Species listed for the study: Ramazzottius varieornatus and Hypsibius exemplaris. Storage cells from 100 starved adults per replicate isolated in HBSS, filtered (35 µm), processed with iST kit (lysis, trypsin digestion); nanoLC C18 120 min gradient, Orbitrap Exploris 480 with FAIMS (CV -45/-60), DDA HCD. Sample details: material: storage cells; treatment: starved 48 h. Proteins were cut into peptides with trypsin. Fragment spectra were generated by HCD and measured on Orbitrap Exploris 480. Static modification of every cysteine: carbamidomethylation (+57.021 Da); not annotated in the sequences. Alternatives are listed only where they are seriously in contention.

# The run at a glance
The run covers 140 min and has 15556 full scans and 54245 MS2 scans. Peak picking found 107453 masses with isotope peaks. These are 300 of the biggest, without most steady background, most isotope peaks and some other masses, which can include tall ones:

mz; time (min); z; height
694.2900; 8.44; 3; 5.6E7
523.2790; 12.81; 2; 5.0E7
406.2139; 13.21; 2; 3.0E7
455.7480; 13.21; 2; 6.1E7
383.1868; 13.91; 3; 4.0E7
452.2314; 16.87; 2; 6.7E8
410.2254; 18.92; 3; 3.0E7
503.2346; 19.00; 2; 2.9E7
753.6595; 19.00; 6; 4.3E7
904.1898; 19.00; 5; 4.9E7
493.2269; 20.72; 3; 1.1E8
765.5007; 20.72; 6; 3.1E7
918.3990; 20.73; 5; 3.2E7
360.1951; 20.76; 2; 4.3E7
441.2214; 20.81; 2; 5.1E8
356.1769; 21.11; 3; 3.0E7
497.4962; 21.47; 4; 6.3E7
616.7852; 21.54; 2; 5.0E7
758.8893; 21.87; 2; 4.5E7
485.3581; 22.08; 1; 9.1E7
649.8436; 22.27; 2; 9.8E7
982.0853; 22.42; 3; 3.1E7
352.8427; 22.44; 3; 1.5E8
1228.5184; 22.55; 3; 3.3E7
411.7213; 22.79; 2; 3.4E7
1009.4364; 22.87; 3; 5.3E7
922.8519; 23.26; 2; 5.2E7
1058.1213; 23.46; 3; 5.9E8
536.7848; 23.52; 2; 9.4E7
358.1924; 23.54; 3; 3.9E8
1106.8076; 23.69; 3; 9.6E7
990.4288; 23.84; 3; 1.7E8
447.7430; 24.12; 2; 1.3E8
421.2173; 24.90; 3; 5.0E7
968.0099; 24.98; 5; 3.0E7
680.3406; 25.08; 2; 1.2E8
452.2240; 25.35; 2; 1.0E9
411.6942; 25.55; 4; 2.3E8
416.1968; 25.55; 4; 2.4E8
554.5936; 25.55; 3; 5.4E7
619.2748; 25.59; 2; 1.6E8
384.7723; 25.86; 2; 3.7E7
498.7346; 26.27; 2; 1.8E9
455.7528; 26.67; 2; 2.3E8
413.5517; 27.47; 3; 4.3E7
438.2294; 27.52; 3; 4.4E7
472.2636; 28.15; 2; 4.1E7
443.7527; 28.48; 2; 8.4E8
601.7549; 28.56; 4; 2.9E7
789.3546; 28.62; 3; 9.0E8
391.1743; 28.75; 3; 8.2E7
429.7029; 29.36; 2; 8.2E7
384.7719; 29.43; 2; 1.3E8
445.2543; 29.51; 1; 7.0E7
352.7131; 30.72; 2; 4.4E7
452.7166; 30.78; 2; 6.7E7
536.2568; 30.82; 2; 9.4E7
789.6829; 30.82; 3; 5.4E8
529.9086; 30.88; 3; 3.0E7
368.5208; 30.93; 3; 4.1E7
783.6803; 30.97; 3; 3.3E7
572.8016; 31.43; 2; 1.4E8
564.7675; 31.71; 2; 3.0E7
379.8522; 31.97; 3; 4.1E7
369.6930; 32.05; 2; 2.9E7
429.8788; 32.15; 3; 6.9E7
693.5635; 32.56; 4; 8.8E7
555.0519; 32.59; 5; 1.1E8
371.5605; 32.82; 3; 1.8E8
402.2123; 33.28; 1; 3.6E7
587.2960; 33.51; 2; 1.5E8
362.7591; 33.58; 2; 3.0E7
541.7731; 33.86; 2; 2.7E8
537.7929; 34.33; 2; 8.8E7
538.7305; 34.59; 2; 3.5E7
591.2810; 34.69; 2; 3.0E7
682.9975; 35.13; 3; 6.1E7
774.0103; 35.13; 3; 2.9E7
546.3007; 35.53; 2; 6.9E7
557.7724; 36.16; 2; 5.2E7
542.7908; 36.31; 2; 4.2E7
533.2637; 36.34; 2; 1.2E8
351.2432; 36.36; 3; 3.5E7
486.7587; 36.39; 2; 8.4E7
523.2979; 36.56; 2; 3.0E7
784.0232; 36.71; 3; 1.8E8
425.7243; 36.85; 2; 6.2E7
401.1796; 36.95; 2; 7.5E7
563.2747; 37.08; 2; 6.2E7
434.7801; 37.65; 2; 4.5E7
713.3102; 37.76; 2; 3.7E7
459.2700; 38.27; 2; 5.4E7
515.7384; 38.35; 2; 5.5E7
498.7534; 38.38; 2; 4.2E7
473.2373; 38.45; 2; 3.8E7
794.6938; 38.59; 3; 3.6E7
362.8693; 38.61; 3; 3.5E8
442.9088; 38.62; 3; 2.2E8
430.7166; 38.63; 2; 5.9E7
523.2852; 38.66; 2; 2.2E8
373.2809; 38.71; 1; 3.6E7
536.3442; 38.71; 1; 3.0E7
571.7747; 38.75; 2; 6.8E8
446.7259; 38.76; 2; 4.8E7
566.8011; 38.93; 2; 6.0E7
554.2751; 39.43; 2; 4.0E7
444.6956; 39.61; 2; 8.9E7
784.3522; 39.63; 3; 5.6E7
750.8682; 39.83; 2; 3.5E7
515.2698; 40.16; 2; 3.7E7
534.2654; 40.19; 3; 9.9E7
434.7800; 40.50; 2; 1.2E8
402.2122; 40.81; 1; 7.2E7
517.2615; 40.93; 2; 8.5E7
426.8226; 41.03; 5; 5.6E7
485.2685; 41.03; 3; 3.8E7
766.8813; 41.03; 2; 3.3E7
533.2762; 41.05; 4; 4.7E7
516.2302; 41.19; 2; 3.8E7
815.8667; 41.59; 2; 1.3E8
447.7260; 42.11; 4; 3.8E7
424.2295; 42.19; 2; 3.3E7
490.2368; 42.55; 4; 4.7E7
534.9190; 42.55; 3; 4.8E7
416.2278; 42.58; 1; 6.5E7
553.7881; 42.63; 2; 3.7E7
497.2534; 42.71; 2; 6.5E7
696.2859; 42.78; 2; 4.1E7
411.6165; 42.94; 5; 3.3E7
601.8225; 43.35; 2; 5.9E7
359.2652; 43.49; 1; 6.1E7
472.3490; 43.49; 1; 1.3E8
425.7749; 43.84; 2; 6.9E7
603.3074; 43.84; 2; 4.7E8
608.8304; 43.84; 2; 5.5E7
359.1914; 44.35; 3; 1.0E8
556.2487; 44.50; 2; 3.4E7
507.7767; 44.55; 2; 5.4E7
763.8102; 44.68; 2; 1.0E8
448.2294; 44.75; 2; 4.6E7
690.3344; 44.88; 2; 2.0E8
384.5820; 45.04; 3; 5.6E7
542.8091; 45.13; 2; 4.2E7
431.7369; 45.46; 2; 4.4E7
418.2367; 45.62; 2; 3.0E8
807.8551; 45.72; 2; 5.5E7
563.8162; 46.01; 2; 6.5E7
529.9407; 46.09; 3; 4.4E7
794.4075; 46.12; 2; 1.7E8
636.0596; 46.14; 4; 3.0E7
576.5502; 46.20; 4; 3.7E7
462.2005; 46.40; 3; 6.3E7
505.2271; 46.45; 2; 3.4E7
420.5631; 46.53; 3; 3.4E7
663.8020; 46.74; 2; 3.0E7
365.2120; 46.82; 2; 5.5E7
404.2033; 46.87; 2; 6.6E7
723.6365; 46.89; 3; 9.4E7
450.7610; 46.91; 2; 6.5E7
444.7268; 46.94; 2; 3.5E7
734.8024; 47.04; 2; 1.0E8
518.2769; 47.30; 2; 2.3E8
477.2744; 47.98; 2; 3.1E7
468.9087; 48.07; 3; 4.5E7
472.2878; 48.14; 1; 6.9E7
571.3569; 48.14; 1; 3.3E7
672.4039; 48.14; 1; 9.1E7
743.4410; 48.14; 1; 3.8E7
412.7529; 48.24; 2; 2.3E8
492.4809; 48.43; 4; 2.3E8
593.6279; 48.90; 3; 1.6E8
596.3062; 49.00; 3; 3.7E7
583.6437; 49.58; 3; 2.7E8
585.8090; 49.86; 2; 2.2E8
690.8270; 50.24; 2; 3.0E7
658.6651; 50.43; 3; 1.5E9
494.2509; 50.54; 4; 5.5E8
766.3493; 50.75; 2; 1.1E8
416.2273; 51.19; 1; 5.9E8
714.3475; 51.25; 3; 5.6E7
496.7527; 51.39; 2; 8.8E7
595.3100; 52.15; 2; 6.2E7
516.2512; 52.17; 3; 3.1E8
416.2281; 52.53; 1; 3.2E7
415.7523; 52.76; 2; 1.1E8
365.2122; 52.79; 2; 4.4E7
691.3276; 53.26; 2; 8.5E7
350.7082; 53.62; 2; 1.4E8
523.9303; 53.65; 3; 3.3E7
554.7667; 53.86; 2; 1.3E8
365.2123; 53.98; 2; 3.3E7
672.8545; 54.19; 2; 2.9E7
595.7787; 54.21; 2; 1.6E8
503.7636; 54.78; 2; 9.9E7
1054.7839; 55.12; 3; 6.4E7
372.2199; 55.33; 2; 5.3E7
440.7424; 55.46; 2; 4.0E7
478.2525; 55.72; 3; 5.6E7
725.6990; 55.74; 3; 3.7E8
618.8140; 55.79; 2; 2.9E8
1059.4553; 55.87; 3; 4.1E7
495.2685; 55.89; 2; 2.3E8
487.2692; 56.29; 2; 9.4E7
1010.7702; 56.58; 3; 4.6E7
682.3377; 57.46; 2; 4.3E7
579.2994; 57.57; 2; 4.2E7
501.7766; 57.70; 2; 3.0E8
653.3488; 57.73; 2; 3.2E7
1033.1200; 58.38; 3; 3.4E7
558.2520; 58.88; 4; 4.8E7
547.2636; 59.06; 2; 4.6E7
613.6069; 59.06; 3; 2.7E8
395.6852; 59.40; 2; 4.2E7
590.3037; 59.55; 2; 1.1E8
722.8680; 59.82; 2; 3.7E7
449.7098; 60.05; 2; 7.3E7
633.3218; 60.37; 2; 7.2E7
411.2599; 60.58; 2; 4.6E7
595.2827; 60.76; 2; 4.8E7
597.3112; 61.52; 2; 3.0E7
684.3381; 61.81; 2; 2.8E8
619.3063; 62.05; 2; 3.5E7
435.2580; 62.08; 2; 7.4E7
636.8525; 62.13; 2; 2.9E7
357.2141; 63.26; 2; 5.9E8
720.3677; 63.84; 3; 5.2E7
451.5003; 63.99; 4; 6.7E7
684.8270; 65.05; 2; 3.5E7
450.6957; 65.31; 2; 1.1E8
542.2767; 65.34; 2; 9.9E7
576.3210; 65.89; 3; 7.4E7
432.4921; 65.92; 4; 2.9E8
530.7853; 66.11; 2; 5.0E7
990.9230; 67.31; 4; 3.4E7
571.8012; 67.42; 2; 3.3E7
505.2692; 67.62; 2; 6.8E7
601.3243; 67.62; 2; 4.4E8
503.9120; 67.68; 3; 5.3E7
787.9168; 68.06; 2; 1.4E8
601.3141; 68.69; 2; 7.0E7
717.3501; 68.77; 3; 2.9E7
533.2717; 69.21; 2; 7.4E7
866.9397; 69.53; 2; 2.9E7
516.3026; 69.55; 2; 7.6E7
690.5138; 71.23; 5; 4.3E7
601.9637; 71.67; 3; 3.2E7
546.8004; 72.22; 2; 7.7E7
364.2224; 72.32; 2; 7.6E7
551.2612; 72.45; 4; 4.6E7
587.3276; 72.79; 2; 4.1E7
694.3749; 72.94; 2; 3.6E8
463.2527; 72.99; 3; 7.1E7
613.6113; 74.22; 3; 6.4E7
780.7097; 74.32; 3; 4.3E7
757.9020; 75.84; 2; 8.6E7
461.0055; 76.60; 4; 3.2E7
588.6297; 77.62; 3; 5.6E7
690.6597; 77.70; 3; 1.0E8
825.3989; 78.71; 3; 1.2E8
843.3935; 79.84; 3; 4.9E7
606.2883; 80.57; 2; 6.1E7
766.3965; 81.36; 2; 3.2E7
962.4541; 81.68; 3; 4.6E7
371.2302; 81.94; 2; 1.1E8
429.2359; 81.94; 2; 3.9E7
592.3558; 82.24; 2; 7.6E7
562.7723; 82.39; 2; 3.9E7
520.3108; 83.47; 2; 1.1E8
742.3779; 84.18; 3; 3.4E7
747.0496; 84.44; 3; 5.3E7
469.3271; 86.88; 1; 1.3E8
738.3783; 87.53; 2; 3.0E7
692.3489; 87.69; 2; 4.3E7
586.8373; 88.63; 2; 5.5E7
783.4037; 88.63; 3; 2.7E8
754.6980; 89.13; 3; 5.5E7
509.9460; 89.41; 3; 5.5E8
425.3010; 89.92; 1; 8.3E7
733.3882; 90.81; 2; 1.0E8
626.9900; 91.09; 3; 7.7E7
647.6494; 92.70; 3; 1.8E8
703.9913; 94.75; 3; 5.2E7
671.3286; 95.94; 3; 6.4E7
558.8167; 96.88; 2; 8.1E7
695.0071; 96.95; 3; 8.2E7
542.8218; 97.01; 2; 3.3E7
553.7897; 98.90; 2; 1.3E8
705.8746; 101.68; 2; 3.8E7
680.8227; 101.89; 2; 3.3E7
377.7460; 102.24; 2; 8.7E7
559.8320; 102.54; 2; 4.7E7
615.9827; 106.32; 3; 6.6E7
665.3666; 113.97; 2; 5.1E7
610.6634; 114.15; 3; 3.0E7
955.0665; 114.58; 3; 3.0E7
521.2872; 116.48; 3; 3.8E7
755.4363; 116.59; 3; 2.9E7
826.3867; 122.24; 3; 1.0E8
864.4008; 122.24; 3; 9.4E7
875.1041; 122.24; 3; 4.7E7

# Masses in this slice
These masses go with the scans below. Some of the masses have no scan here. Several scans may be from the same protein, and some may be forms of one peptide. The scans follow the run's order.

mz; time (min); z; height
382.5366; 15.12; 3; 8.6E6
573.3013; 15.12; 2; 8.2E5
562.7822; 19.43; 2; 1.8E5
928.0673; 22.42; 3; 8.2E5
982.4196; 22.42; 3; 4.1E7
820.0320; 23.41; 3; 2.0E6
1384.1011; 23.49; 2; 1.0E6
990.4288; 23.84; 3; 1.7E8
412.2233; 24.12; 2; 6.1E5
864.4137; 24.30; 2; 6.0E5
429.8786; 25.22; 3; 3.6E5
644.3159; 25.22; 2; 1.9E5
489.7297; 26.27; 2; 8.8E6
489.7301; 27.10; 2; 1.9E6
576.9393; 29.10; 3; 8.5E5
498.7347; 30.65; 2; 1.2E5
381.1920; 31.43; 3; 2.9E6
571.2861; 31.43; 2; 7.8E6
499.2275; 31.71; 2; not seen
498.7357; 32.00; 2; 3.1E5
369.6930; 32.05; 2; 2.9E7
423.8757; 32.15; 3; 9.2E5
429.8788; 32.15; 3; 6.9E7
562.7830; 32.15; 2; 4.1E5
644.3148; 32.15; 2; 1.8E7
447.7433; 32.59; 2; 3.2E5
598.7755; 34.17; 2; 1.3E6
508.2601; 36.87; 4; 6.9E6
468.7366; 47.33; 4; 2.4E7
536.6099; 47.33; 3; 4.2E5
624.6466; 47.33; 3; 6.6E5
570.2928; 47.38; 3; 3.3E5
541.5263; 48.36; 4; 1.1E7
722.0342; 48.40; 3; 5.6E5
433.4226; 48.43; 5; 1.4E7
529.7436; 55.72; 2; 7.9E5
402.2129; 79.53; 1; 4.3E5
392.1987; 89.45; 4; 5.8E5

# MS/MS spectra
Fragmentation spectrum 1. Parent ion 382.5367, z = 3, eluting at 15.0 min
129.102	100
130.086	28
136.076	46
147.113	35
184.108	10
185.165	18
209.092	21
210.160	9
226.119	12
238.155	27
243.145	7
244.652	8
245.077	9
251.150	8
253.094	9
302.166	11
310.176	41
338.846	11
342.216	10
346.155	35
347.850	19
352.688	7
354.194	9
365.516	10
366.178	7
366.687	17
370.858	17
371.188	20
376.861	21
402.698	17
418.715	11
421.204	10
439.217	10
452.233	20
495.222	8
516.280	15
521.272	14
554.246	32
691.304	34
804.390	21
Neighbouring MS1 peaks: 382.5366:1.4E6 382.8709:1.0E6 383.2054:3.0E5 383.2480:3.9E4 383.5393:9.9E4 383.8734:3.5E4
Assignments: 147.11 (y1), 310.18 (y2), 439.22 (y3), 554.25 (y4), 691.30 (y5), 346.16 (y5++), 804.39 (y6), 402.70 (y6++), 452.23 (y7++), 516.28 (y8++), 243.15 (b2), 342.22 (b3), 354.19 (b6++), 418.72 (b7++), 129.10 (y1-H2O), 130.09 (y1-NH3), 421.20 (y3-H2O), 226.12 (b2-NH3), 376.86 (precursor-NH3+++), 245.08 (int DE), 251.15 (int IH), 253.09 (int HD), 366.18 (int IHD), 495.22 (int IHDE), 136.08 (Imm-Y)
Best hit: NKVIHDEYK
Match probability: 0.99

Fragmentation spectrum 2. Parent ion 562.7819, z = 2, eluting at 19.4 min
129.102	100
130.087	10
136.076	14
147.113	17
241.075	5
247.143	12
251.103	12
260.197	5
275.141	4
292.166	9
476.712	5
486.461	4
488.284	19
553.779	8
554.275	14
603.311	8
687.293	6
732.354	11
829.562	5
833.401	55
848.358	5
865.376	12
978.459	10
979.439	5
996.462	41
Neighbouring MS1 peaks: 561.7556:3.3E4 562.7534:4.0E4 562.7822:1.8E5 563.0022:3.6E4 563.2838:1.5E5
Assignments: 147.11 (y1), 260.20 (y2), 488.28 (y5), 603.31 (y6), 732.35 (y7), 833.40 (y8), 996.46 (y9), 292.17 (b2), 865.38 (b8), 978.46 (b9), 129.10 (y1-H2O), 130.09 (y1-NH3), 979.44 (y9-NH3), 275.14 (b2-NH3), 553.78 (precursor-H2O++), 554.28 (precursor-NH3++), 136.08 (Imm-Y)
Best hit: KYTEDGGNLK
Match probability: 0.99

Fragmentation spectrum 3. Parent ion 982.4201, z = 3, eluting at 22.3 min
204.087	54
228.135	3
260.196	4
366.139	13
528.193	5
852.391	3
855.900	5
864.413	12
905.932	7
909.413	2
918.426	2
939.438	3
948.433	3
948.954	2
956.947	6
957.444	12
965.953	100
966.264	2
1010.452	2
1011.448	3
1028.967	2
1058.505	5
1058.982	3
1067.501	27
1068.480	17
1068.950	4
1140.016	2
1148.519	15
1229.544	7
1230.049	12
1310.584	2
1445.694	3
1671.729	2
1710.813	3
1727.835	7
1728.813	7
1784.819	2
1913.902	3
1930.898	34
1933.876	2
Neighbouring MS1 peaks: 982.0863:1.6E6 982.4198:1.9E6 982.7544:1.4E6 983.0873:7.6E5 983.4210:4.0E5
Assignments: 260.20 (y2), 228.14 (b2), 1010.45 (b9), 1067.50 (y9-NH3), 204.09 (HexNAc oxonium), 366.14 (HexHexNAc oxonium), 528.19 (Hex2HexNAc oxonium), 864.41 (Y0++), 965.95 (Y1++), 1148.52 (Y3++), 1229.54 (Y4++), 1310.58 (Y5++), 1727.84 (Y0), 1930.90 (Y1), 1011.45 (b9 isotope), 1230.05 (Y4++ isotope)
Best hit: LNEEGTTQHN[Glycan:HexNAc2Hex5]NTEIK picked at isotope +1
Match probability: 0.90

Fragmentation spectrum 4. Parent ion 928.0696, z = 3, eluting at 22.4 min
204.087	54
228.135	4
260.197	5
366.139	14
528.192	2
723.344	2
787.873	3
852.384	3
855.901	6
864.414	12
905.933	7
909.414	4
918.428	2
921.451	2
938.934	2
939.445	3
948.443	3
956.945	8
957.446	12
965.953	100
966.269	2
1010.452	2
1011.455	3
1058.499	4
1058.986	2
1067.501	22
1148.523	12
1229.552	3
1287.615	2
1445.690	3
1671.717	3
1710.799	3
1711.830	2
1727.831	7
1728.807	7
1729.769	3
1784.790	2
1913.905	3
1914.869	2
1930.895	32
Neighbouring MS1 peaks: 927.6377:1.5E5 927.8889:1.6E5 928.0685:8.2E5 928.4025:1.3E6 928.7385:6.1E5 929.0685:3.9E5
Assignments: 260.20 (y2), 228.14 (b2), 1010.45 (b9), 1067.50 (y9-NH3), 204.09 (HexNAc oxonium), 366.14 (HexHexNAc oxonium), 528.19 (Hex2HexNAc oxonium), 864.41 (Y0++), 965.95 (Y1++), 1148.52 (Y3++), 1229.55 (Y4++), 1727.83 (Y0), 1930.90 (Y1), 1011.46 (b9 isotope)
Best hit: LNEEGTTQHN[Glycan:HexNAc2Hex4]NTEIK
Match probability: 0.90

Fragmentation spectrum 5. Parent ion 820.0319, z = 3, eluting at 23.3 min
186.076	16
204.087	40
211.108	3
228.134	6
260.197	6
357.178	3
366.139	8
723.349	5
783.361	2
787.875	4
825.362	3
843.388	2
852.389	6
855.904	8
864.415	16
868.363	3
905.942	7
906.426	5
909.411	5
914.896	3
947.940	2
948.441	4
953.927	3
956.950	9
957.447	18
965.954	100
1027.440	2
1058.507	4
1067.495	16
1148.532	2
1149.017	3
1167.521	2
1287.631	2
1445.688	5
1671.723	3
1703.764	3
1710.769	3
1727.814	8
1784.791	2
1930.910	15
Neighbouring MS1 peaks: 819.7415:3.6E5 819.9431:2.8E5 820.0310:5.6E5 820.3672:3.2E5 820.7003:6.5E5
Assignments: 260.20 (y2), 228.13 (b2), 357.18 (b3), 1067.50 (y9-NH3), 211.11 (b2-NH3), 186.08 (HexNAc-H2O oxonium), 204.09 (HexNAc oxonium), 366.14 (HexHexNAc oxonium), 864.42 (Y0++), 965.95 (Y1++), 1148.53 (Y3++), 1727.81 (Y0), 1930.91 (Y1)
Best hit: LNEEGTTQHN[Glycan:HexNAc2Hex2]NTEIK
Match probability: 0.90

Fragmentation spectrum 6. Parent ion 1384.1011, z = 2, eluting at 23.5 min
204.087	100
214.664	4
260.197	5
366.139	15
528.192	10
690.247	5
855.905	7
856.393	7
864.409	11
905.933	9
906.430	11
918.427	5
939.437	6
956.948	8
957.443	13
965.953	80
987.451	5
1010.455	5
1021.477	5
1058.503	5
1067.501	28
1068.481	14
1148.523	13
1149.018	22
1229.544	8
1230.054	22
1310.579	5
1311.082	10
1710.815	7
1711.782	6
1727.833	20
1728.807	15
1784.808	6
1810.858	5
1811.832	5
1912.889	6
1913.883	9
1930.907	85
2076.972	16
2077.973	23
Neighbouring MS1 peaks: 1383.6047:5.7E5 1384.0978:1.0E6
Assignments: no ion series assigned
Best hit: not identified

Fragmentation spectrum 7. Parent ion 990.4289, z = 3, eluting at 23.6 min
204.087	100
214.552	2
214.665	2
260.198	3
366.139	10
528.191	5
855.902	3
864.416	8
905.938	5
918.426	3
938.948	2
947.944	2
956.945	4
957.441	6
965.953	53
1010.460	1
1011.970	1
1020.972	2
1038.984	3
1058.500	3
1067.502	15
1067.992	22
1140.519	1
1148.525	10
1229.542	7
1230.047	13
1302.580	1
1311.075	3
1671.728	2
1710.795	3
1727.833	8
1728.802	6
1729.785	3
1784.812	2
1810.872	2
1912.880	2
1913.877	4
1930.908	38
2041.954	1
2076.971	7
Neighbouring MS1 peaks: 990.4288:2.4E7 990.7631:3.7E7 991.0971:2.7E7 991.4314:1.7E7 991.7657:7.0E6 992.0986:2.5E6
Assignments: no ion series assigned
Best hit: no reliable match

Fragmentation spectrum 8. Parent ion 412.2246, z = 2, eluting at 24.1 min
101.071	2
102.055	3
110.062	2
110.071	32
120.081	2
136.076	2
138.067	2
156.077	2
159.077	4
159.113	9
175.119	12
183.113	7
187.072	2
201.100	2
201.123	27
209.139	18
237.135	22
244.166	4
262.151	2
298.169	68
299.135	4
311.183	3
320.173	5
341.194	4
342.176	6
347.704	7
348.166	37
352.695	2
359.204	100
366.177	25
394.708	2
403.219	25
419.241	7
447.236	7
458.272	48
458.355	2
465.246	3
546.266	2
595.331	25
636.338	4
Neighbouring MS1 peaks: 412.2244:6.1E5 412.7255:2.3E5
Assignments: 175.12 (y1), 262.15 (y2), 359.20 (y3), 458.27 (y4), 595.33 (y5), 298.17 (y5++), 347.70 (y6++), 366.18 (b3), 465.25 (b4), 341.19 (y3-H2O), 342.18 (y3-NH3), 348.17 (b3-H2O), 447.24 (b4-H2O), 102.06 (a1), 201.12 (a2), 403.22 (precursor-H2O++), 209.14 (int VH-CO), 237.14 (int VH), 110.07 (Imm-H)
Best hit: EVHVPSR
Match probability: 0.99

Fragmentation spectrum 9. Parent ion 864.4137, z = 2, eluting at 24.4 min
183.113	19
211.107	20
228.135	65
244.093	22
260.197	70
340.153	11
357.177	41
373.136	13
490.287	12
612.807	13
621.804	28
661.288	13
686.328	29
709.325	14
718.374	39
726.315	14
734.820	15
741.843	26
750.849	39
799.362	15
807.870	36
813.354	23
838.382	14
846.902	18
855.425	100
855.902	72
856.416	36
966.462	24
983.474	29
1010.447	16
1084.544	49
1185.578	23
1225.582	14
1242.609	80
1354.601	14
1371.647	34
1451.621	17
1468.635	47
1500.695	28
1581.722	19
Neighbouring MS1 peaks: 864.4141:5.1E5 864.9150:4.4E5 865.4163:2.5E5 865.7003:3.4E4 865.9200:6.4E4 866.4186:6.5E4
Assignments: 260.20 (y2), 490.29 (y4), 718.37 (y6), 855.43 (y7), 1084.54 (y9), 1185.58 (y10), 1242.61 (y11), 621.80 (y11++), 1371.65 (y12), 686.33 (y12++), 1500.70 (y13), 750.85 (y13++), 807.87 (y14++), 228.14 (b2), 357.18 (b3), 1010.45 (b9), 1468.64 (b13), 734.82 (b13++), 1581.72 (b14), 966.46 (y8-NH3), 1225.58 (y11-NH3), 612.81 (y11-H2O++), 741.84 (y13-H2O++), 799.36 (y14-NH3++), 211.11 (b2-NH3), 340.15 (b3-NH3), 661.29 (b12-H2O++), 1451.62 (b13-NH3), 726.32 (b13-NH3++), 855.90 (precursor-NH3++), 244.09 (int NE), 373.14 (int NEE)
Best hit: LNEEGTTQHNNTEIK
Match probability: 0.99

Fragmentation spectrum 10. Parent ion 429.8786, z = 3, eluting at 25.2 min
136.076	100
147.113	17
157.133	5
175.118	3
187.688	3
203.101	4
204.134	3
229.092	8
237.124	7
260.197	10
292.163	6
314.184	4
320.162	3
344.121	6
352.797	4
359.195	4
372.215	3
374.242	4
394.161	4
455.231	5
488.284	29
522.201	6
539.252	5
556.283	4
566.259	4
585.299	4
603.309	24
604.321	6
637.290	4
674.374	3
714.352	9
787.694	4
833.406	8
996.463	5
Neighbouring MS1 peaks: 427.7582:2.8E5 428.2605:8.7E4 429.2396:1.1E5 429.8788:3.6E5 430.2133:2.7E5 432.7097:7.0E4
Against scan 2, this peptide measures about 163.06 Da heavier. The peaks in common include that scan's y1, y2, y5, y6, y8 and y9. Shifted by that mass: that scan's b2 to 455.23 (b3 here).
Assignments: 147.11 (y1), 260.20 (y2), 374.24 (y3), 488.28 (y5), 603.31 (y6), 833.41 (y8), 996.46 (y9), 292.16 (b2), 455.23 (b3), 556.28 (b4), 585.30 (y6-H2O), 714.35 (y7-H2O), 539.25 (b4-NH3), 229.09 (int GGN), 344.12 (int DGGN), 394.16 (int YTE), 136.08 (Imm-Y)
Best hit: YKYTEDGGNLK
Match probability: 0.99

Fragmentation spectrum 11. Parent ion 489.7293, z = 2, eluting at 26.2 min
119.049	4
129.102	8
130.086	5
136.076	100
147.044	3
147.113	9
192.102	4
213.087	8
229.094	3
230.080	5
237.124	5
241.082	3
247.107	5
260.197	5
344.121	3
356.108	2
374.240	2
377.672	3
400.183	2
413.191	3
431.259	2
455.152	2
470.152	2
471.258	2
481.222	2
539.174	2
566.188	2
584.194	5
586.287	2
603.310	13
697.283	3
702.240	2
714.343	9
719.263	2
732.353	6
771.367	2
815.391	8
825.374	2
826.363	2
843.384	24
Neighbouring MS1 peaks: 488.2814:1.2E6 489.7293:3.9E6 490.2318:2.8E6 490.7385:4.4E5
Compared with scan 2, the neutral mass is about 146.11 Da lighter. The peaks in common include that scan's y1, y2, y6 and y7. Shifted by that mass: scan 2's b8 to 719.26 (b7 here).
Assignments: 147.11 (y1), 260.20 (y2), 374.24 (y3), 431.26 (y4), 603.31 (y6), 732.35 (y7), 815.39 (y8), 247.11 (b2), 719.26 (b7), 129.10 (y1-H2O), 130.09 (y1-NH3), 471.26 (y5-NH3), 586.29 (y6-NH3), 714.34 (y7-H2O), 702.24 (b7-NH3), 481.22 (precursor-NH3++), 213.09 (int T[Dehydrated]E), 229.09 (int GGN), 344.12 (int DGGN), 136.08 (Imm-Y)
Best hit: YT[Dehydrated]EDGGNLK
Match probability: 0.90

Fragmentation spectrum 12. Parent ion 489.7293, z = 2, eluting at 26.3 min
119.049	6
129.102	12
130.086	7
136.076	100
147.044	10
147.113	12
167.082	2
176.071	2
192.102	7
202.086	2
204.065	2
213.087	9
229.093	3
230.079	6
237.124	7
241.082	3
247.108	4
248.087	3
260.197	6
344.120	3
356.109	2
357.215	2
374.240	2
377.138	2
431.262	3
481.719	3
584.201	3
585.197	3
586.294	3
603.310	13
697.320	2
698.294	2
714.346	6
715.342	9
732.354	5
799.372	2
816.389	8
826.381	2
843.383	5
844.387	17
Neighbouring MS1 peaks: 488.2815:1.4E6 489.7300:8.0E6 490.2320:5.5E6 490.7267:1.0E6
Same precursor as scan 11 and at about the same time. The peaks in common include scan 11's b2, y1, y2, y3, y4, y6 and y7.
Assignments: 147.11 (y1), 260.20 (y2), 374.24 (y3), 431.26 (y4), 603.31 (y6), 732.35 (y7), 247.11 (b2), 129.10 (y1-H2O), 130.09 (y1-NH3), 357.22 (y3-NH3), 714.35 (y7-H2O), 213.09 (int T[Dehydrated]E), 229.09 (int GGN), 230.08 (int DGG), 344.12 (int DGGN), 136.08 (Imm-Y)
Best hit: YT[Dehydrated]EDGGNLK
Match probability: 0.85

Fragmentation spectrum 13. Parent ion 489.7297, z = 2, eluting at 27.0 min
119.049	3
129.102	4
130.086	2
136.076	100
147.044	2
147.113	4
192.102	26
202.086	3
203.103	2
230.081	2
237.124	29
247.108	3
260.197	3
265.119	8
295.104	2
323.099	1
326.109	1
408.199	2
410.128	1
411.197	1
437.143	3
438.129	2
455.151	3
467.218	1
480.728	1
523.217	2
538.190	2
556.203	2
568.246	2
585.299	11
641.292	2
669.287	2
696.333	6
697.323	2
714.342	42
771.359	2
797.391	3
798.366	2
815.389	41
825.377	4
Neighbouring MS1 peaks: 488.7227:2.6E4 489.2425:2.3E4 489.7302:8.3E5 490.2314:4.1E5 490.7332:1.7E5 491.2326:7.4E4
The same precursor as scan 11. A modification may sit on another residue here, which would move the fragments between the two sites. Shared peaks include that scan's y1, y2 and y8.
Assignments: 147.11 (y1), 260.20 (y2), 585.30 (y6), 714.34 (y7), 815.39 (y8), 408.20 (y8++), 265.12 (b2), 129.10 (y1-H2O), 130.09 (y1-NH3), 696.33 (y7-H2O), 798.37 (y8-NH3), 247.11 (b2-H2O), 237.12 (a2), 480.73 (precursor-H2O++), 326.11 (int D[Dehydrated]GGN), 136.08 (Imm-Y)
Best hit: YTED[Dehydrated]GGNLK
Match probability: 0.80

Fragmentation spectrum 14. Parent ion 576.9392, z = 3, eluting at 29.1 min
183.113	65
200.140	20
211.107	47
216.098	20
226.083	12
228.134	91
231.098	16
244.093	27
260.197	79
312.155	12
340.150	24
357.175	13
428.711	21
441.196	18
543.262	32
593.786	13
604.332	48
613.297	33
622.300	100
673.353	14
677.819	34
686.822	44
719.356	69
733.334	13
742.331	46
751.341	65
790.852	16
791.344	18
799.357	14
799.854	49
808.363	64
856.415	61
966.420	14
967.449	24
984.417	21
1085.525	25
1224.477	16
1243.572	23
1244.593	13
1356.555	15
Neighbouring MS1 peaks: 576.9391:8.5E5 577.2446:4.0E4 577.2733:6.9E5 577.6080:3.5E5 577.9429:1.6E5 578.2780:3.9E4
Relative to scan 9, the neutral mass is about 0.98 Da heavier. Recurring here: that scan's b2, b3 and y2. Shifted by that mass, divided by the ion's charge: scan 9's y6 to 719.36, y7 to 856.42, y9 to 1085.53, y11 to 1243.57, y11++ to 622.30.
Assignments: 260.20 (y2), 604.33 (y5), 719.36 (y6), 856.42 (y7), 428.71 (y7++), 1085.53 (y9), 543.26 (y9++), 593.79 (y10++), 1243.57 (y11), 622.30 (y11++), 686.82 (y12++), 751.34 (y13++), 808.36 (y14++), 228.13 (b2), 357.18 (b3), 967.45 (y8-NH3), 613.30 (y11-H2O++), 677.82 (y12-H2O++), 742.33 (y13-H2O++), 799.36 (y14-H2O++), 799.85 (y14-NH3++), 211.11 (b2-NH3), 340.15 (b3-NH3), 200.14 (a2), 216.10 (int NT), 226.08 (int NE-H2O), 231.10 (int TE), 244.09 (int NE)
Best hit: LNEEGTTQHN[Deamidated]NTEIK
Match probability: 0.95

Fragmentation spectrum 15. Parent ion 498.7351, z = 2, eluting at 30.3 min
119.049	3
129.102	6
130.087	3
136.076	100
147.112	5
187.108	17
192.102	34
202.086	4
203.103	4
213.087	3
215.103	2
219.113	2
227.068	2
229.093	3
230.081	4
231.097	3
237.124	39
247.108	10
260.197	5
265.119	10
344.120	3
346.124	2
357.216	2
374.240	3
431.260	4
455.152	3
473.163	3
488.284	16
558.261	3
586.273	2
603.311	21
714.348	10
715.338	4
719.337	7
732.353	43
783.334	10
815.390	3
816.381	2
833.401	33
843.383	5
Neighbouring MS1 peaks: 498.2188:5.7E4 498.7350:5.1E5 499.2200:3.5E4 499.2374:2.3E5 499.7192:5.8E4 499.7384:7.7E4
Relative to scan 11, the neutral mass is about 18.01 Da heavier. Shared peaks include scan 11's y1, y2, y3, y4, y6 and y7. Moved by the same mass: that scan's b2 to 265.12, y8 to 833.40.
Assignments: 147.11 (y1), 260.20 (y2), 374.24 (y3), 431.26 (y4), 488.28 (y5), 603.31 (y6), 732.35 (y7), 833.40 (y8), 265.12 (b2), 129.10 (y1-H2O), 130.09 (y1-NH3), 357.22 (y3-NH3), 714.35 (y7-H2O), 815.39 (y8-H2O), 816.38 (y8-NH3), 247.11 (b2-H2O), 237.12 (a2), 203.10 (int TE-CO), 213.09 (int TE-H2O), 229.09 (int GGN), 231.10 (int TE), 344.12 (int DGGN), 346.12 (int TED), 136.08 (Imm-Y)
Best hit: YTEDGGNLK
Match probability: 0.99

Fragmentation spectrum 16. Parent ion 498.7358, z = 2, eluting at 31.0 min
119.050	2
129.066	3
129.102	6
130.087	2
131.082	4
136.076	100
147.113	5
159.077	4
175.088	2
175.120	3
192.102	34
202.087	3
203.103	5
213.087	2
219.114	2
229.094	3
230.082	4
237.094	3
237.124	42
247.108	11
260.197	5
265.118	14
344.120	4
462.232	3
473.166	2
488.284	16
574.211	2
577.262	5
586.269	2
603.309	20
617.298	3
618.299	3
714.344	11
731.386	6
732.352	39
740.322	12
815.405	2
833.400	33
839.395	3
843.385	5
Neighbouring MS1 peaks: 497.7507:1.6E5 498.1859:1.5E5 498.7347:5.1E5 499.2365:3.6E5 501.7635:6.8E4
The same precursor as scan 15. Shared peaks include scan 15's b2, y1, y2, y5, y6, y7 and y8.
Assignments: 147.11 (y1), 260.20 (y2), 488.28 (y5), 603.31 (y6), 732.35 (y7), 833.40 (y8), 265.12 (b2), 129.10 (y1-H2O), 130.09 (y1-NH3), 714.34 (y7-H2O), 247.11 (b2-H2O), 237.12 (a2), 229.09 (int GGN), 344.12 (int DGGN), 136.08 (Imm-Y)
Best hit: YTEDGGNLK
Match probability: 0.99

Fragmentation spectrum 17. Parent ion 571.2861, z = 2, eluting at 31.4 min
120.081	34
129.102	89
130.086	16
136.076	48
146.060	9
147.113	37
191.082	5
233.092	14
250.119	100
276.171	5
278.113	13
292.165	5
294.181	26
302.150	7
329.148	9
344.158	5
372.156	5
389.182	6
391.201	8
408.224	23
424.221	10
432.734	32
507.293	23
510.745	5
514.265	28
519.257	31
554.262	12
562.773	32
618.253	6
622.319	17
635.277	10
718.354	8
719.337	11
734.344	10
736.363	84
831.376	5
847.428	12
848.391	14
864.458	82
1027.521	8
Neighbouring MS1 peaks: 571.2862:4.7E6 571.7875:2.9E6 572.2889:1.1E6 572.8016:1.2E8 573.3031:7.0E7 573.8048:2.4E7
Assignments: 147.11 (y1), 294.18 (y2), 408.22 (y3), 507.29 (y4), 622.32 (y5), 736.36 (y6), 864.46 (y7), 432.73 (y7++), 1027.52 (y8), 514.27 (y8++), 278.11 (b2), 635.28 (b5), 734.34 (b6), 848.39 (b7), 129.10 (y1-H2O), 130.09 (y1-NH3), 276.17 (y2-H2O), 391.20 (y3-NH3), 718.35 (y6-H2O), 719.34 (y6-NH3), 847.43 (y7-NH3), 424.22 (y7-NH3++), 389.18 (b3-NH3), 618.25 (b5-NH3), 250.12 (a2), 562.77 (precursor-NH3++), 292.17 (int YK), 329.15 (int NDV), 120.08 (Imm-F), 136.08 (Imm-Y)
Best hit: NYKNDVNFK
Match probability: 0.99

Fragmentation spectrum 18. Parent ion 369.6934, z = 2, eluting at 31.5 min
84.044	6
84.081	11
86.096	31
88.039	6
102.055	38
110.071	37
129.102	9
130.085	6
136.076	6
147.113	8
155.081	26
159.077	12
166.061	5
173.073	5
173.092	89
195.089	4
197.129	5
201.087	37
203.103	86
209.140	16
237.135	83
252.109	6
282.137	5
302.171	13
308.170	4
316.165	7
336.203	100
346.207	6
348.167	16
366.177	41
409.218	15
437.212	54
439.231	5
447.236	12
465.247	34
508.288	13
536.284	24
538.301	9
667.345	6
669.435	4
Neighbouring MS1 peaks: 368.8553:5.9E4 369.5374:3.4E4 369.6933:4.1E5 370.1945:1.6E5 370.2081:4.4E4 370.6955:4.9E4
Assignments: 203.10 (y2), 302.17 (y3), 439.23 (y4), 538.30 (y5), 667.35 (y6), 201.09 (b2), 437.21 (b4), 536.28 (b5), 88.04 (y1-H2O), 308.17 (b6-H2O++), 173.09 (a2), 409.22 (a4), 508.29 (a5), 197.13 (int VP), 209.14 (int VH-CO), 237.14 (int VH), 336.20 (int VHV), 348.17 (int EVH-H2O), 366.18 (int EVH), 465.25 (int EVHV), 84.04 (Imm-E-H2O), 102.06 (Imm-E), 110.07 (Imm-H)
Best hit: AEVHVPS
Match probability: 0.98

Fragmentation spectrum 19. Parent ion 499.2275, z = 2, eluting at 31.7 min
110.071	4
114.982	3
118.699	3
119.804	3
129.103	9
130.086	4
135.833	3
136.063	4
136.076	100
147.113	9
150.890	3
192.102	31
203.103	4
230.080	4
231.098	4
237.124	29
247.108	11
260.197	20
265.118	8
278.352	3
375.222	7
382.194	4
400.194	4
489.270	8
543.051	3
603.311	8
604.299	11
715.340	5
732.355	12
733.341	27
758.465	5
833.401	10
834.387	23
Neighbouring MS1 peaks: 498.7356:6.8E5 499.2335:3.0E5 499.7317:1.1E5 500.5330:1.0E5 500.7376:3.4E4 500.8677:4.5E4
Compared with scan 16, the neutral mass is about 0.98 Da heavier. Recurring here: scan 16's b2, y1 and y2. Moved by the same mass: scan 16's y5 to 489.27, y6 to 604.30, y7 to 733.34, y8 to 834.39.
Assignments: 147.11 (y1), 260.20 (y2), 375.22 (y3), 489.27 (y5), 604.30 (y6), 733.34 (y7), 834.39 (y8), 265.12 (b2), 129.10 (y1-H2O), 130.09 (y1-NH3), 715.34 (y7-H2O), 247.11 (b2-H2O), 237.12 (a2), 203.10 (int TE-CO), 230.08 (int DGG), 231.10 (int TE), 136.08 (Imm-Y)
Best hit: YTEDGGN[Deamidated]LK
Match probability: 0.99

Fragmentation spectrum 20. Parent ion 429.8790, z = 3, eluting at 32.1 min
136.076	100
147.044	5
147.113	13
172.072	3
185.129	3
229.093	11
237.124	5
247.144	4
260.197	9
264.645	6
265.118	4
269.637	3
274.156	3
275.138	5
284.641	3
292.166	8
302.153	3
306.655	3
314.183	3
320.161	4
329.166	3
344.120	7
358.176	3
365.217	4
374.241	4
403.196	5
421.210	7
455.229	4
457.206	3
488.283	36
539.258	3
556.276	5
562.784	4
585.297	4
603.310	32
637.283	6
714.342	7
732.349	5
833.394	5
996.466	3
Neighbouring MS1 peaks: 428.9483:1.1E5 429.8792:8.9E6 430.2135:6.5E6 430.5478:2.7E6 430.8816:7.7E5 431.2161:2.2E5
Same precursor as scan 10, but 7 min later. Recurring here: scan 10's b4, y1, y2, y3, y5, y6, y8 and y9.
Assignments: 147.11 (y1), 260.20 (y2), 374.24 (y3), 488.28 (y5), 603.31 (y6), 732.35 (y7), 833.39 (y8), 996.47 (y9), 562.78 (y10++), 292.17 (b2), 455.23 (b3), 556.28 (b4), 585.30 (y6-H2O), 714.34 (y7-H2O), 274.16 (b2-H2O), 275.14 (b2-NH3), 269.64 (b4-H2O++), 172.07 (int GN), 229.09 (int GGN), 237.12 (int YT-CO), 265.12 (int YT), 344.12 (int DGGN), 136.08 (Imm-Y)
Best hit: YKYTEDGGNLK
Match probability: 0.99

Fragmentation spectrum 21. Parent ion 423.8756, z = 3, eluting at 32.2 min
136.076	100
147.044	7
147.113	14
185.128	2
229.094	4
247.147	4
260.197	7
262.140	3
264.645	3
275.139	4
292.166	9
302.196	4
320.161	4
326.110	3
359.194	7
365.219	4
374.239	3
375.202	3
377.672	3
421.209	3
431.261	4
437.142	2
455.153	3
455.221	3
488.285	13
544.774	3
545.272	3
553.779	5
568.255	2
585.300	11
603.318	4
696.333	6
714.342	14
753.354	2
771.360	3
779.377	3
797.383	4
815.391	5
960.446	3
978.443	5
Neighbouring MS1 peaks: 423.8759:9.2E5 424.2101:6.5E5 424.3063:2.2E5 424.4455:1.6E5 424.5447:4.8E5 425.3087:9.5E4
Relative to scan 10, the neutral mass is about 18.01 Da lighter. Recurring here: scan 10's b2, y1, y2, y3, y5 and y6. Shifted by that mass: scan 10's y8 to 815.39, y9 to 978.44.
Assignments: 147.11 (y1), 260.20 (y2), 374.24 (y3), 431.26 (y4), 488.29 (y5), 603.32 (y6), 714.34 (y7), 815.39 (y8), 978.44 (y9), 553.78 (y10++), 292.17 (b2), 585.30 (y6-H2O), 696.33 (y7-H2O), 797.38 (y8-H2O), 960.45 (y9-H2O), 544.77 (y10-H2O++), 545.27 (y10-NH3++), 275.14 (b2-NH3), 229.09 (int GGN), 136.08 (Imm-Y)
Best hit: YKYTE[Dehydrated]DGGNLK
Match probability: 0.55
Not ruled out: YKYTED[Dehydrated]GGNLK [0.30]

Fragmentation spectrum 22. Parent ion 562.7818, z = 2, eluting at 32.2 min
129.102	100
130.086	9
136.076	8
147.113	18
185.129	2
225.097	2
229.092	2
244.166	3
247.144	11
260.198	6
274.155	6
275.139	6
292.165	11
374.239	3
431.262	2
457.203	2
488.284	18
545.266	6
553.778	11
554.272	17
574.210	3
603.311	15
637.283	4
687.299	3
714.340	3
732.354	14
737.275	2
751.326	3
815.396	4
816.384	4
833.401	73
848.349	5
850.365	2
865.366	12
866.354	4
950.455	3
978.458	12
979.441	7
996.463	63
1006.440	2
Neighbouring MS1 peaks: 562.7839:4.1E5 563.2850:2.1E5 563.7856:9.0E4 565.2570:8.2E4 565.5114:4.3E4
The same precursor as scan 2, but 13 min later. Recurring here: scan 2's b9, y1, y2, y5, y6, y7, y8 and y9.
Assignments: 147.11 (y1), 260.20 (y2), 374.24 (y3), 431.26 (y4), 488.28 (y5), 603.31 (y6), 732.35 (y7), 833.40 (y8), 996.46 (y9), 292.17 (b2), 637.28 (b5), 751.33 (b7), 865.37 (b8), 978.46 (b9), 129.10 (y1-H2O), 130.09 (y1-NH3), 714.34 (y7-H2O), 815.40 (y8-H2O), 979.44 (y9-NH3), 274.16 (b2-H2O), 275.14 (b2-NH3), 848.35 (b8-NH3), 950.46 (a9), 553.78 (precursor-H2O++), 554.27 (precursor-NH3++), 229.09 (int GGN), 136.08 (Imm-Y)
Best hit: KYTEDGGNLK
Match probability: 0.99

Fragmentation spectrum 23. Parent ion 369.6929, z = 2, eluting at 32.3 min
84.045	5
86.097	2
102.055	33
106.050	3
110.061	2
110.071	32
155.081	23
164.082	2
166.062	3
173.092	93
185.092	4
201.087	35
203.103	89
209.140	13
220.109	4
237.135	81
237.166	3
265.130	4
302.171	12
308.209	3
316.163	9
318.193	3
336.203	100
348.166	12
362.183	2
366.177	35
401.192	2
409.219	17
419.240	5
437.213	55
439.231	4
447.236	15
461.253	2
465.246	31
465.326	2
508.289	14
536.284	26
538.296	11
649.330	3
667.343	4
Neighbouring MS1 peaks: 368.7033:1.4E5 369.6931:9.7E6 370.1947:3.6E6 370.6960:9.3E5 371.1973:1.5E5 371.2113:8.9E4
The same precursor as scan 18. Shared peaks include scan 18's b2, b4, b5, y2, y3, y4, y5 and y6.
Assignments: 106.05 (y1), 203.10 (y2), 302.17 (y3), 439.23 (y4), 538.30 (y5), 667.34 (y6), 201.09 (b2), 437.21 (b4), 536.28 (b5), 185.09 (y2-H2O), 649.33 (y6-H2O), 173.09 (a2), 409.22 (a4), 508.29 (a5), 209.14 (int VH-CO), 237.14 (int VH), 336.20 (int VHV), 348.17 (int EVH-H2O), 366.18 (int EVH), 465.25 (int EVHV), 84.05 (Imm-E-H2O), 102.06 (Imm-E), 110.07 (Imm-H)
Best hit: AEVHVPS
Match probability: 0.99

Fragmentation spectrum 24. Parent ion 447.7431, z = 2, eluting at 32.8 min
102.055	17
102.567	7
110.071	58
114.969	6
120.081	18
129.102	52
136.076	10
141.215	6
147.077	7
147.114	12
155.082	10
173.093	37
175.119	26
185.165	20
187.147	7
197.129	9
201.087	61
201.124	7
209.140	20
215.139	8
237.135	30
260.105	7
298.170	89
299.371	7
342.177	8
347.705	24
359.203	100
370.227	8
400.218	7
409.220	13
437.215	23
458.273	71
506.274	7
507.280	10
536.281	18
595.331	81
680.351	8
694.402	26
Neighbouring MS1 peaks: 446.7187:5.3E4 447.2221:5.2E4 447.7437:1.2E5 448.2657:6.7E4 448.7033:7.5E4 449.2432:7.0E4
Against scan 8, the neutral mass is about 71.04 Da heavier. The peaks in common include that scan's y1, y3, y4, y5, y5++ and y6++. Shifted by that mass: scan 8's b3 to 437.22 (b4 here), b4 to 536.28 (b5 here).
Assignments: 175.12 (y1), 359.20 (y3), 458.27 (y4), 595.33 (y5), 298.17 (y5++), 694.40 (y6), 347.71 (y6++), 201.09 (b2), 437.22 (b4), 536.28 (b5), 342.18 (y3-NH3), 173.09 (a2), 409.22 (a4), 197.13 (int VP), 209.14 (int VH-CO), 237.14 (int VH), 102.06 (Imm-E), 110.07 (Imm-H)
Best hit: AEVHVPSR
Match probability: 0.99

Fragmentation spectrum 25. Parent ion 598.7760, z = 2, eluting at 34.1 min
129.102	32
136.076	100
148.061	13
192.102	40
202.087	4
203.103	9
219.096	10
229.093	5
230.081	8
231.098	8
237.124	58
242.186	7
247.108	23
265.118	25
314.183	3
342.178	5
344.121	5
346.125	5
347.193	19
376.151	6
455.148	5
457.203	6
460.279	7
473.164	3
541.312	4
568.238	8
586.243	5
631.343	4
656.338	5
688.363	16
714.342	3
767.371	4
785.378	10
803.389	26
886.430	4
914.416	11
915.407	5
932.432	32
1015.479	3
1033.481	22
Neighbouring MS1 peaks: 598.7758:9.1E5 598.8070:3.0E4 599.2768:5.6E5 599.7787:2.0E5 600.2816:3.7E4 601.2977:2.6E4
Against scan 16, the neutral mass is about 200.08 Da heavier. The peaks in common include that scan's b2. Shifted by that mass: scan 16's y1 to 347.19 (y3 here), y2 to 460.28 (y4 here), y5 to 688.36 (y7 here), y6 to 803.39 (y8 here), y7 to 932.43 (y9 here).
Assignments: 148.06 (y1), 219.10 (y2), 347.19 (y3), 460.28 (y4), 631.34 (y6), 688.36 (y7), 803.39 (y8), 932.43 (y9), 1033.48 (y10), 265.12 (b2), 785.38 (y8-H2O), 914.42 (y9-H2O), 915.41 (y9-NH3), 1015.48 (y10-H2O), 247.11 (b2-H2O), 376.15 (b3-H2O), 237.12 (a2), 203.10 (int TE-CO), 229.09 (int GGN), 231.10 (int TE), 242.19 (int LK), 342.18 (int GGNL), 344.12 (int DGGN), 346.13 (int TED), 136.08 (Imm-Y)
Best hit: YTEDGGNLKAE
Match probability: 0.99

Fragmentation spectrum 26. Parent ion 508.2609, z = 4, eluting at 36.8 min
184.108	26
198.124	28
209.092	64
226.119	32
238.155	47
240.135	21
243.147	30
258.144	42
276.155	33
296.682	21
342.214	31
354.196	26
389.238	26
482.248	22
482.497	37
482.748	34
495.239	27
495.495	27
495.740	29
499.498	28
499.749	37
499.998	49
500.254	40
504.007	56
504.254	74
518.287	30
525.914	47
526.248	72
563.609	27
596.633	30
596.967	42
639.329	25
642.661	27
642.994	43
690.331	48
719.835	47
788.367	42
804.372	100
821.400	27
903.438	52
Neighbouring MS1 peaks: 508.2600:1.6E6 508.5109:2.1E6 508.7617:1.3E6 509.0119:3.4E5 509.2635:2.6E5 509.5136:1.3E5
Compared with scan 1, the neutral mass is about 884.43 Da heavier. The peaks in common include that scan's b2, b3 and b6++. Shifted by that mass, divided by the ion's charge: scan 1's y5++ to 788.37 (y13++ here).
Assignments: 276.16 (y2), 389.24 (y3), 518.29 (y4), 690.33 (y6), 804.37 (y7), 903.44 (y8), 719.84 (y12++), 788.37 (y13++), 525.91 (y13+++), 563.61 (y14+++), 596.63 (y15+++), 639.33 (y16+++), 243.15 (b2), 342.21 (b3), 296.68 (b5++), 198.12 (b5+++), 354.20 (b6++), 821.40 (b14++), 258.14 (y2-H2O), 226.12 (b2-NH3), 504.01 (precursor-NH3++++), 504.25 (precursor-NH3++++ isotope), 526.25 (y13+++ isotope), 596.97 (y15+++ isotope)
Best hit: NKVIHDEYKVNGDELEK
Match probability: 0.99

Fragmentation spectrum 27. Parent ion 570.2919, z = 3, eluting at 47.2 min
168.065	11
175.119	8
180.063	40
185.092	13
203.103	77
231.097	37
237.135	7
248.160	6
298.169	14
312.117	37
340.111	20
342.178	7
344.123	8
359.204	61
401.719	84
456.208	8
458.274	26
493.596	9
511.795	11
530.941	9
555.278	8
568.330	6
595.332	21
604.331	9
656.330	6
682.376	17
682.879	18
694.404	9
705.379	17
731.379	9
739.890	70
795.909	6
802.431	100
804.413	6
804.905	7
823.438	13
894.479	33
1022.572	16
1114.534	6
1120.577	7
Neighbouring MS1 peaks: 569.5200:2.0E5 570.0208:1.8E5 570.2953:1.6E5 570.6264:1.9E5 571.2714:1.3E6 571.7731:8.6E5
Relative to scan 24, the neutral mass is about 814.38 Da heavier. The peaks in common include that scan's y1, y3, y4, y5, y5++ and y6.
Assignments: 175.12 (y1), 359.20 (y3), 458.27 (y4), 595.33 (y5), 298.17 (y5++), 694.40 (y6), 823.44 (y7), 894.48 (y8), 1022.57 (y9), 511.80 (y9++), 568.33 (y10++), 682.38 (y13++), 739.89 (y14++), 493.60 (y14+++), 804.41 (y15++), 231.10 (b2), 1114.53 (b11), 342.18 (y3-NH3), 731.38 (y14-NH3++), 203.10 (a2), 185.09 (int PS), 237.14 (int VH), 682.88 (y13++ isotope)
Best hit: TEDGGNLKAEVHVPSR
Match probability: 0.99

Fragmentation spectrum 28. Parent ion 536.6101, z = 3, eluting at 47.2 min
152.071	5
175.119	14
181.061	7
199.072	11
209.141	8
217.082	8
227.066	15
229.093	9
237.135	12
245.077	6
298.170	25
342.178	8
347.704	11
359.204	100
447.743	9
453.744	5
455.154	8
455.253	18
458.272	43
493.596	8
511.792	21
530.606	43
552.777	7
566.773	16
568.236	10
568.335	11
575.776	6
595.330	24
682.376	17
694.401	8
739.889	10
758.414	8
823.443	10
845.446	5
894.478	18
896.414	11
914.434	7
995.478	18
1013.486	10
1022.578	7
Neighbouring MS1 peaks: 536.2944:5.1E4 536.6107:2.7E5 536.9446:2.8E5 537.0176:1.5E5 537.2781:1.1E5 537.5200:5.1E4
Relative to scan 27, this peptide measures about 101.05 Da lighter. Recurring here: scan 27's y7, y8, y9, y9++, y10++, y13++, y14++ and y14+++. Shifted by that mass: scan 27's b11 to 1013.49 (b10 here).
Assignments: 175.12 (y1), 359.20 (y3), 458.27 (y4), 595.33 (y5), 298.17 (y5++), 694.40 (y6), 347.70 (y6++), 823.44 (y7), 894.48 (y8), 447.74 (y8++), 1022.58 (y9), 511.79 (y9++), 568.34 (y10++), 682.38 (y13++), 455.25 (y13+++), 739.89 (y14++), 493.60 (y14+++), 245.08 (b2), 1013.49 (b10), 575.78 (b11++), 342.18 (y3-NH3), 227.07 (b2-H2O), 455.15 (b5-H2O), 568.24 (b6-H2O), 896.41 (b9-H2O), 995.48 (b10-H2O), 566.77 (b11-H2O++), 217.08 (a2), 530.61 (precursor-H2O+++), 209.14 (int VH-CO), 229.09 (int GGN), 237.14 (int VH)
Best hit: EDGGNLKAEVHVPSR
Match probability: 0.99

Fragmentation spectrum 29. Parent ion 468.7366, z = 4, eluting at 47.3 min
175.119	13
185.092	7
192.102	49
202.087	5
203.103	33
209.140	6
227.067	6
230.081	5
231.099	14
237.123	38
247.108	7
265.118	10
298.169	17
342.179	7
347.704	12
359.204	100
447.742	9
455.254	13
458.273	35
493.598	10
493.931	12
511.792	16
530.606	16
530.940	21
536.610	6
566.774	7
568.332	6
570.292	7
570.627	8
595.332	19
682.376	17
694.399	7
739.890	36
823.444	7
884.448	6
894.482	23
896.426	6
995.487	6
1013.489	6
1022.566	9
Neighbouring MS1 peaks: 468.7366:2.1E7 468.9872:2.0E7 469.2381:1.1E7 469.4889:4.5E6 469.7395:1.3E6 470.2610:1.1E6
Relative to scan 27, the neutral mass is about 163.06 Da heavier. Recurring here: that scan's y7, y8, y9, y9++, y10++, y13++, y14++ and y14+++.
Assignments: 175.12 (y1), 359.20 (y3), 458.27 (y4), 595.33 (y5), 298.17 (y5++), 694.40 (y6), 347.70 (y6++), 823.44 (y7), 894.48 (y8), 447.74 (y8++), 1022.57 (y9), 511.79 (y9++), 568.33 (y10++), 682.38 (y13++), 455.25 (y13+++), 739.89 (y14++), 493.60 (y14+++), 536.61 (y15+++), 570.29 (y16+++), 265.12 (b2), 342.18 (y3-NH3), 247.11 (b2-H2O), 237.12 (a2), 185.09 (int PS), 203.10 (int TE-CO), 231.10 (int TE), 493.93 (y14+++ isotope), 570.63 (y16+++ isotope)
Best hit: YTEDGGNLKAEVHVPSR
Match probability: 0.99

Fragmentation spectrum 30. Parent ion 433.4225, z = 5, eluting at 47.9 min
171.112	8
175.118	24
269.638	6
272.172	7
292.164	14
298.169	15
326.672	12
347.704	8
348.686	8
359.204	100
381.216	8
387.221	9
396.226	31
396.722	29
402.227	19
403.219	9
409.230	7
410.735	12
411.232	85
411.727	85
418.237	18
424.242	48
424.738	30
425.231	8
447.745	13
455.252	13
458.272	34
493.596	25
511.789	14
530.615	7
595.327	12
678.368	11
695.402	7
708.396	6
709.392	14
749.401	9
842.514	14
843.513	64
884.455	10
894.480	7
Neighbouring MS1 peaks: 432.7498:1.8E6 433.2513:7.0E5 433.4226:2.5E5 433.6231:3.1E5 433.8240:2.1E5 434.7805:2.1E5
Compared with scan 29, this peptide measures about 291.16 Da heavier. Recurring here: scan 29's y5, y5++, y6++, y8, y8++, y9++, y13+++ and y14+++.
Assignments: 175.12 (y1), 359.20 (y3), 458.27 (y4), 595.33 (y5), 298.17 (y5++), 347.70 (y6++), 894.48 (y8), 447.75 (y8++), 511.79 (y9++), 455.25 (y13+++), 493.60 (y14+++), 292.16 (b2), 403.22 (y7-H2O++), 269.64 (b4-H2O++)
Best hit: YKYTEDGGNLKAEVHVPSR
Match probability: 0.99

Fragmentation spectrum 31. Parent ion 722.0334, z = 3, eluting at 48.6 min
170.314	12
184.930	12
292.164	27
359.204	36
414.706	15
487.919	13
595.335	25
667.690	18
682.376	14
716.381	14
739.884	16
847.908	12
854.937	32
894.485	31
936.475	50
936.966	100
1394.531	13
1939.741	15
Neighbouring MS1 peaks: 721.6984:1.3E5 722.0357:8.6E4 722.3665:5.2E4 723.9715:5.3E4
Assignments: 359.20 (y3), 595.34 (y5), 894.49 (y8), 682.38 (y13++), 739.88 (y14++), 854.94 (y16++), 936.48 (y17++), 292.16 (b2)
Best hit: YKYTEDGGNLKAEVHVPSR picked at isotope +1
Match probability: 0.90

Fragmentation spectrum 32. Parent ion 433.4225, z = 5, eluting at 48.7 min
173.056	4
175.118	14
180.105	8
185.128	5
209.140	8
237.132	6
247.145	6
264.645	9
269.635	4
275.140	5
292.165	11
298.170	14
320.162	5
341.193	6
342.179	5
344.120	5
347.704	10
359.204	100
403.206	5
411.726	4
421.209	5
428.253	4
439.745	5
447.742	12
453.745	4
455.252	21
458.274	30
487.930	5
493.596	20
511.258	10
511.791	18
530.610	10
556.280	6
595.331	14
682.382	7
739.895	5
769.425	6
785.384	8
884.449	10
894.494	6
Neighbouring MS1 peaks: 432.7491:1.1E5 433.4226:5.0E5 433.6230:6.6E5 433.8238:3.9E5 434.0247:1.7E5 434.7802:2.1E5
The same precursor as scan 30. Recurring here: that scan's y5, y5++, y6++, y8, y8++, y9++, y13+++ and y14+++.
Assignments: 175.12 (y1), 359.20 (y3), 180.11 (y3++), 458.27 (y4), 595.33 (y5), 298.17 (y5++), 347.70 (y6++), 894.49 (y8), 447.74 (y8++), 511.79 (y9++), 682.38 (y13++), 455.25 (y13+++), 739.90 (y14++), 493.60 (y14+++), 292.17 (b2), 556.28 (b4), 341.19 (y3-H2O), 342.18 (y3-NH3), 275.14 (b2-NH3), 269.64 (b4-H2O++), 173.06 (int DG), 344.12 (int DGGN), 428.25 (int KAEV)
Best hit: YKYTEDGGNLKAEVHVPSR
Match probability: 0.99

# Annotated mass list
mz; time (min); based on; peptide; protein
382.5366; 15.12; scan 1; NKVIHDEYK; SAHS1
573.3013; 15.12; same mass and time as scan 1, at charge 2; NKVIHDEYK; SAHS1
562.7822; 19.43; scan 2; KYTEDGGNLK; SAHS1
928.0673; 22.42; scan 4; LNEEGTTQHN[Glycan:HexNAc2Hex4]NTEIK; SAHS1
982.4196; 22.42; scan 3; LNEEGTTQHN[Glycan:HexNAc2Hex5]NTEIK picked at isotope +1; SAHS1
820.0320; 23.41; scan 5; LNEEGTTQHN[Glycan:HexNAc2Hex2]NTEIK; SAHS1
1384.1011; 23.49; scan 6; no label; -
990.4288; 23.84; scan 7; no label; -
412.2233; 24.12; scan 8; EVHVPSR; SAHS1
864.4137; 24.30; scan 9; LNEEGTTQHNNTEIK; SAHS1
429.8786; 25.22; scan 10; YKYTEDGGNLK; SAHS1
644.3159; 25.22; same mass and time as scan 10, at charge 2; YKYTEDGGNLK; SAHS1
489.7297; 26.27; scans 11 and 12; YT[Dehydrated]EDGGNLK; SAHS1
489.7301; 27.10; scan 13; YTED[Dehydrated]GGNLK (uncertain); SAHS1, if the peptide is right
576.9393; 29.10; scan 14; LNEEGTTQHN[Deamidated]NTEIK; SAHS1
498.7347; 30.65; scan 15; YTEDGGNLK; SAHS1
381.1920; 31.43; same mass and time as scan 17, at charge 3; NYKNDVNFK; SAHS1
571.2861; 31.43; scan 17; NYKNDVNFK; SAHS1
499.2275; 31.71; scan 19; YTEDGGN[Deamidated]LK; SAHS1
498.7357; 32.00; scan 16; YTEDGGNLK; SAHS1
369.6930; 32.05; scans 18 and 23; AEVHVPS; SAHS1
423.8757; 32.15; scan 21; YKYTE[Dehydrated]DGGNLK (site uncertain); SAHS1
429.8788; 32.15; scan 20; YKYTEDGGNLK; SAHS1
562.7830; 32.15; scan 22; KYTEDGGNLK; SAHS1
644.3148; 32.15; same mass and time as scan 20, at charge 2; YKYTEDGGNLK; SAHS1
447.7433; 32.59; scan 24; AEVHVPSR; SAHS1
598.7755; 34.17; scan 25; YTEDGGNLKAE; SAHS1
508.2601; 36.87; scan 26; NKVIHDEYKVNGDELEK; SAHS1
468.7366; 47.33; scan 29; YTEDGGNLKAEVHVPSR; SAHS1
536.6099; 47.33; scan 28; EDGGNLKAEVHVPSR; SAHS1
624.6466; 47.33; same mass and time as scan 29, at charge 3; YTEDGGNLKAEVHVPSR; SAHS1
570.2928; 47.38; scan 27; TEDGGNLKAEVHVPSR; SAHS1
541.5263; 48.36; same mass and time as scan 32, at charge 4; YKYTEDGGNLKAEVHVPSR; SAHS1
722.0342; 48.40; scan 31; YKYTEDGGNLKAEVHVPSR picked at isotope +1; SAHS1
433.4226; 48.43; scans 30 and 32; YKYTEDGGNLKAEVHVPSR; SAHS1
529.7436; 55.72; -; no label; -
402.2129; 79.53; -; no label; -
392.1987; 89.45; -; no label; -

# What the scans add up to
- Scans 1, 2, 3, 4, 5, 8, 9, 10, 11, 12, 14, 15, 16, 17, 18, 19, 20, 21, 22, 23, 24, 25, 26, 27, 28, 29, 30, 31 and 32: 15 peptides of Secretory-abundant heat soluble protein 1 (SAHS1, J7MFT5). These scans cover residues 91-150 of its 169 residues. Scan 13 may belong here too.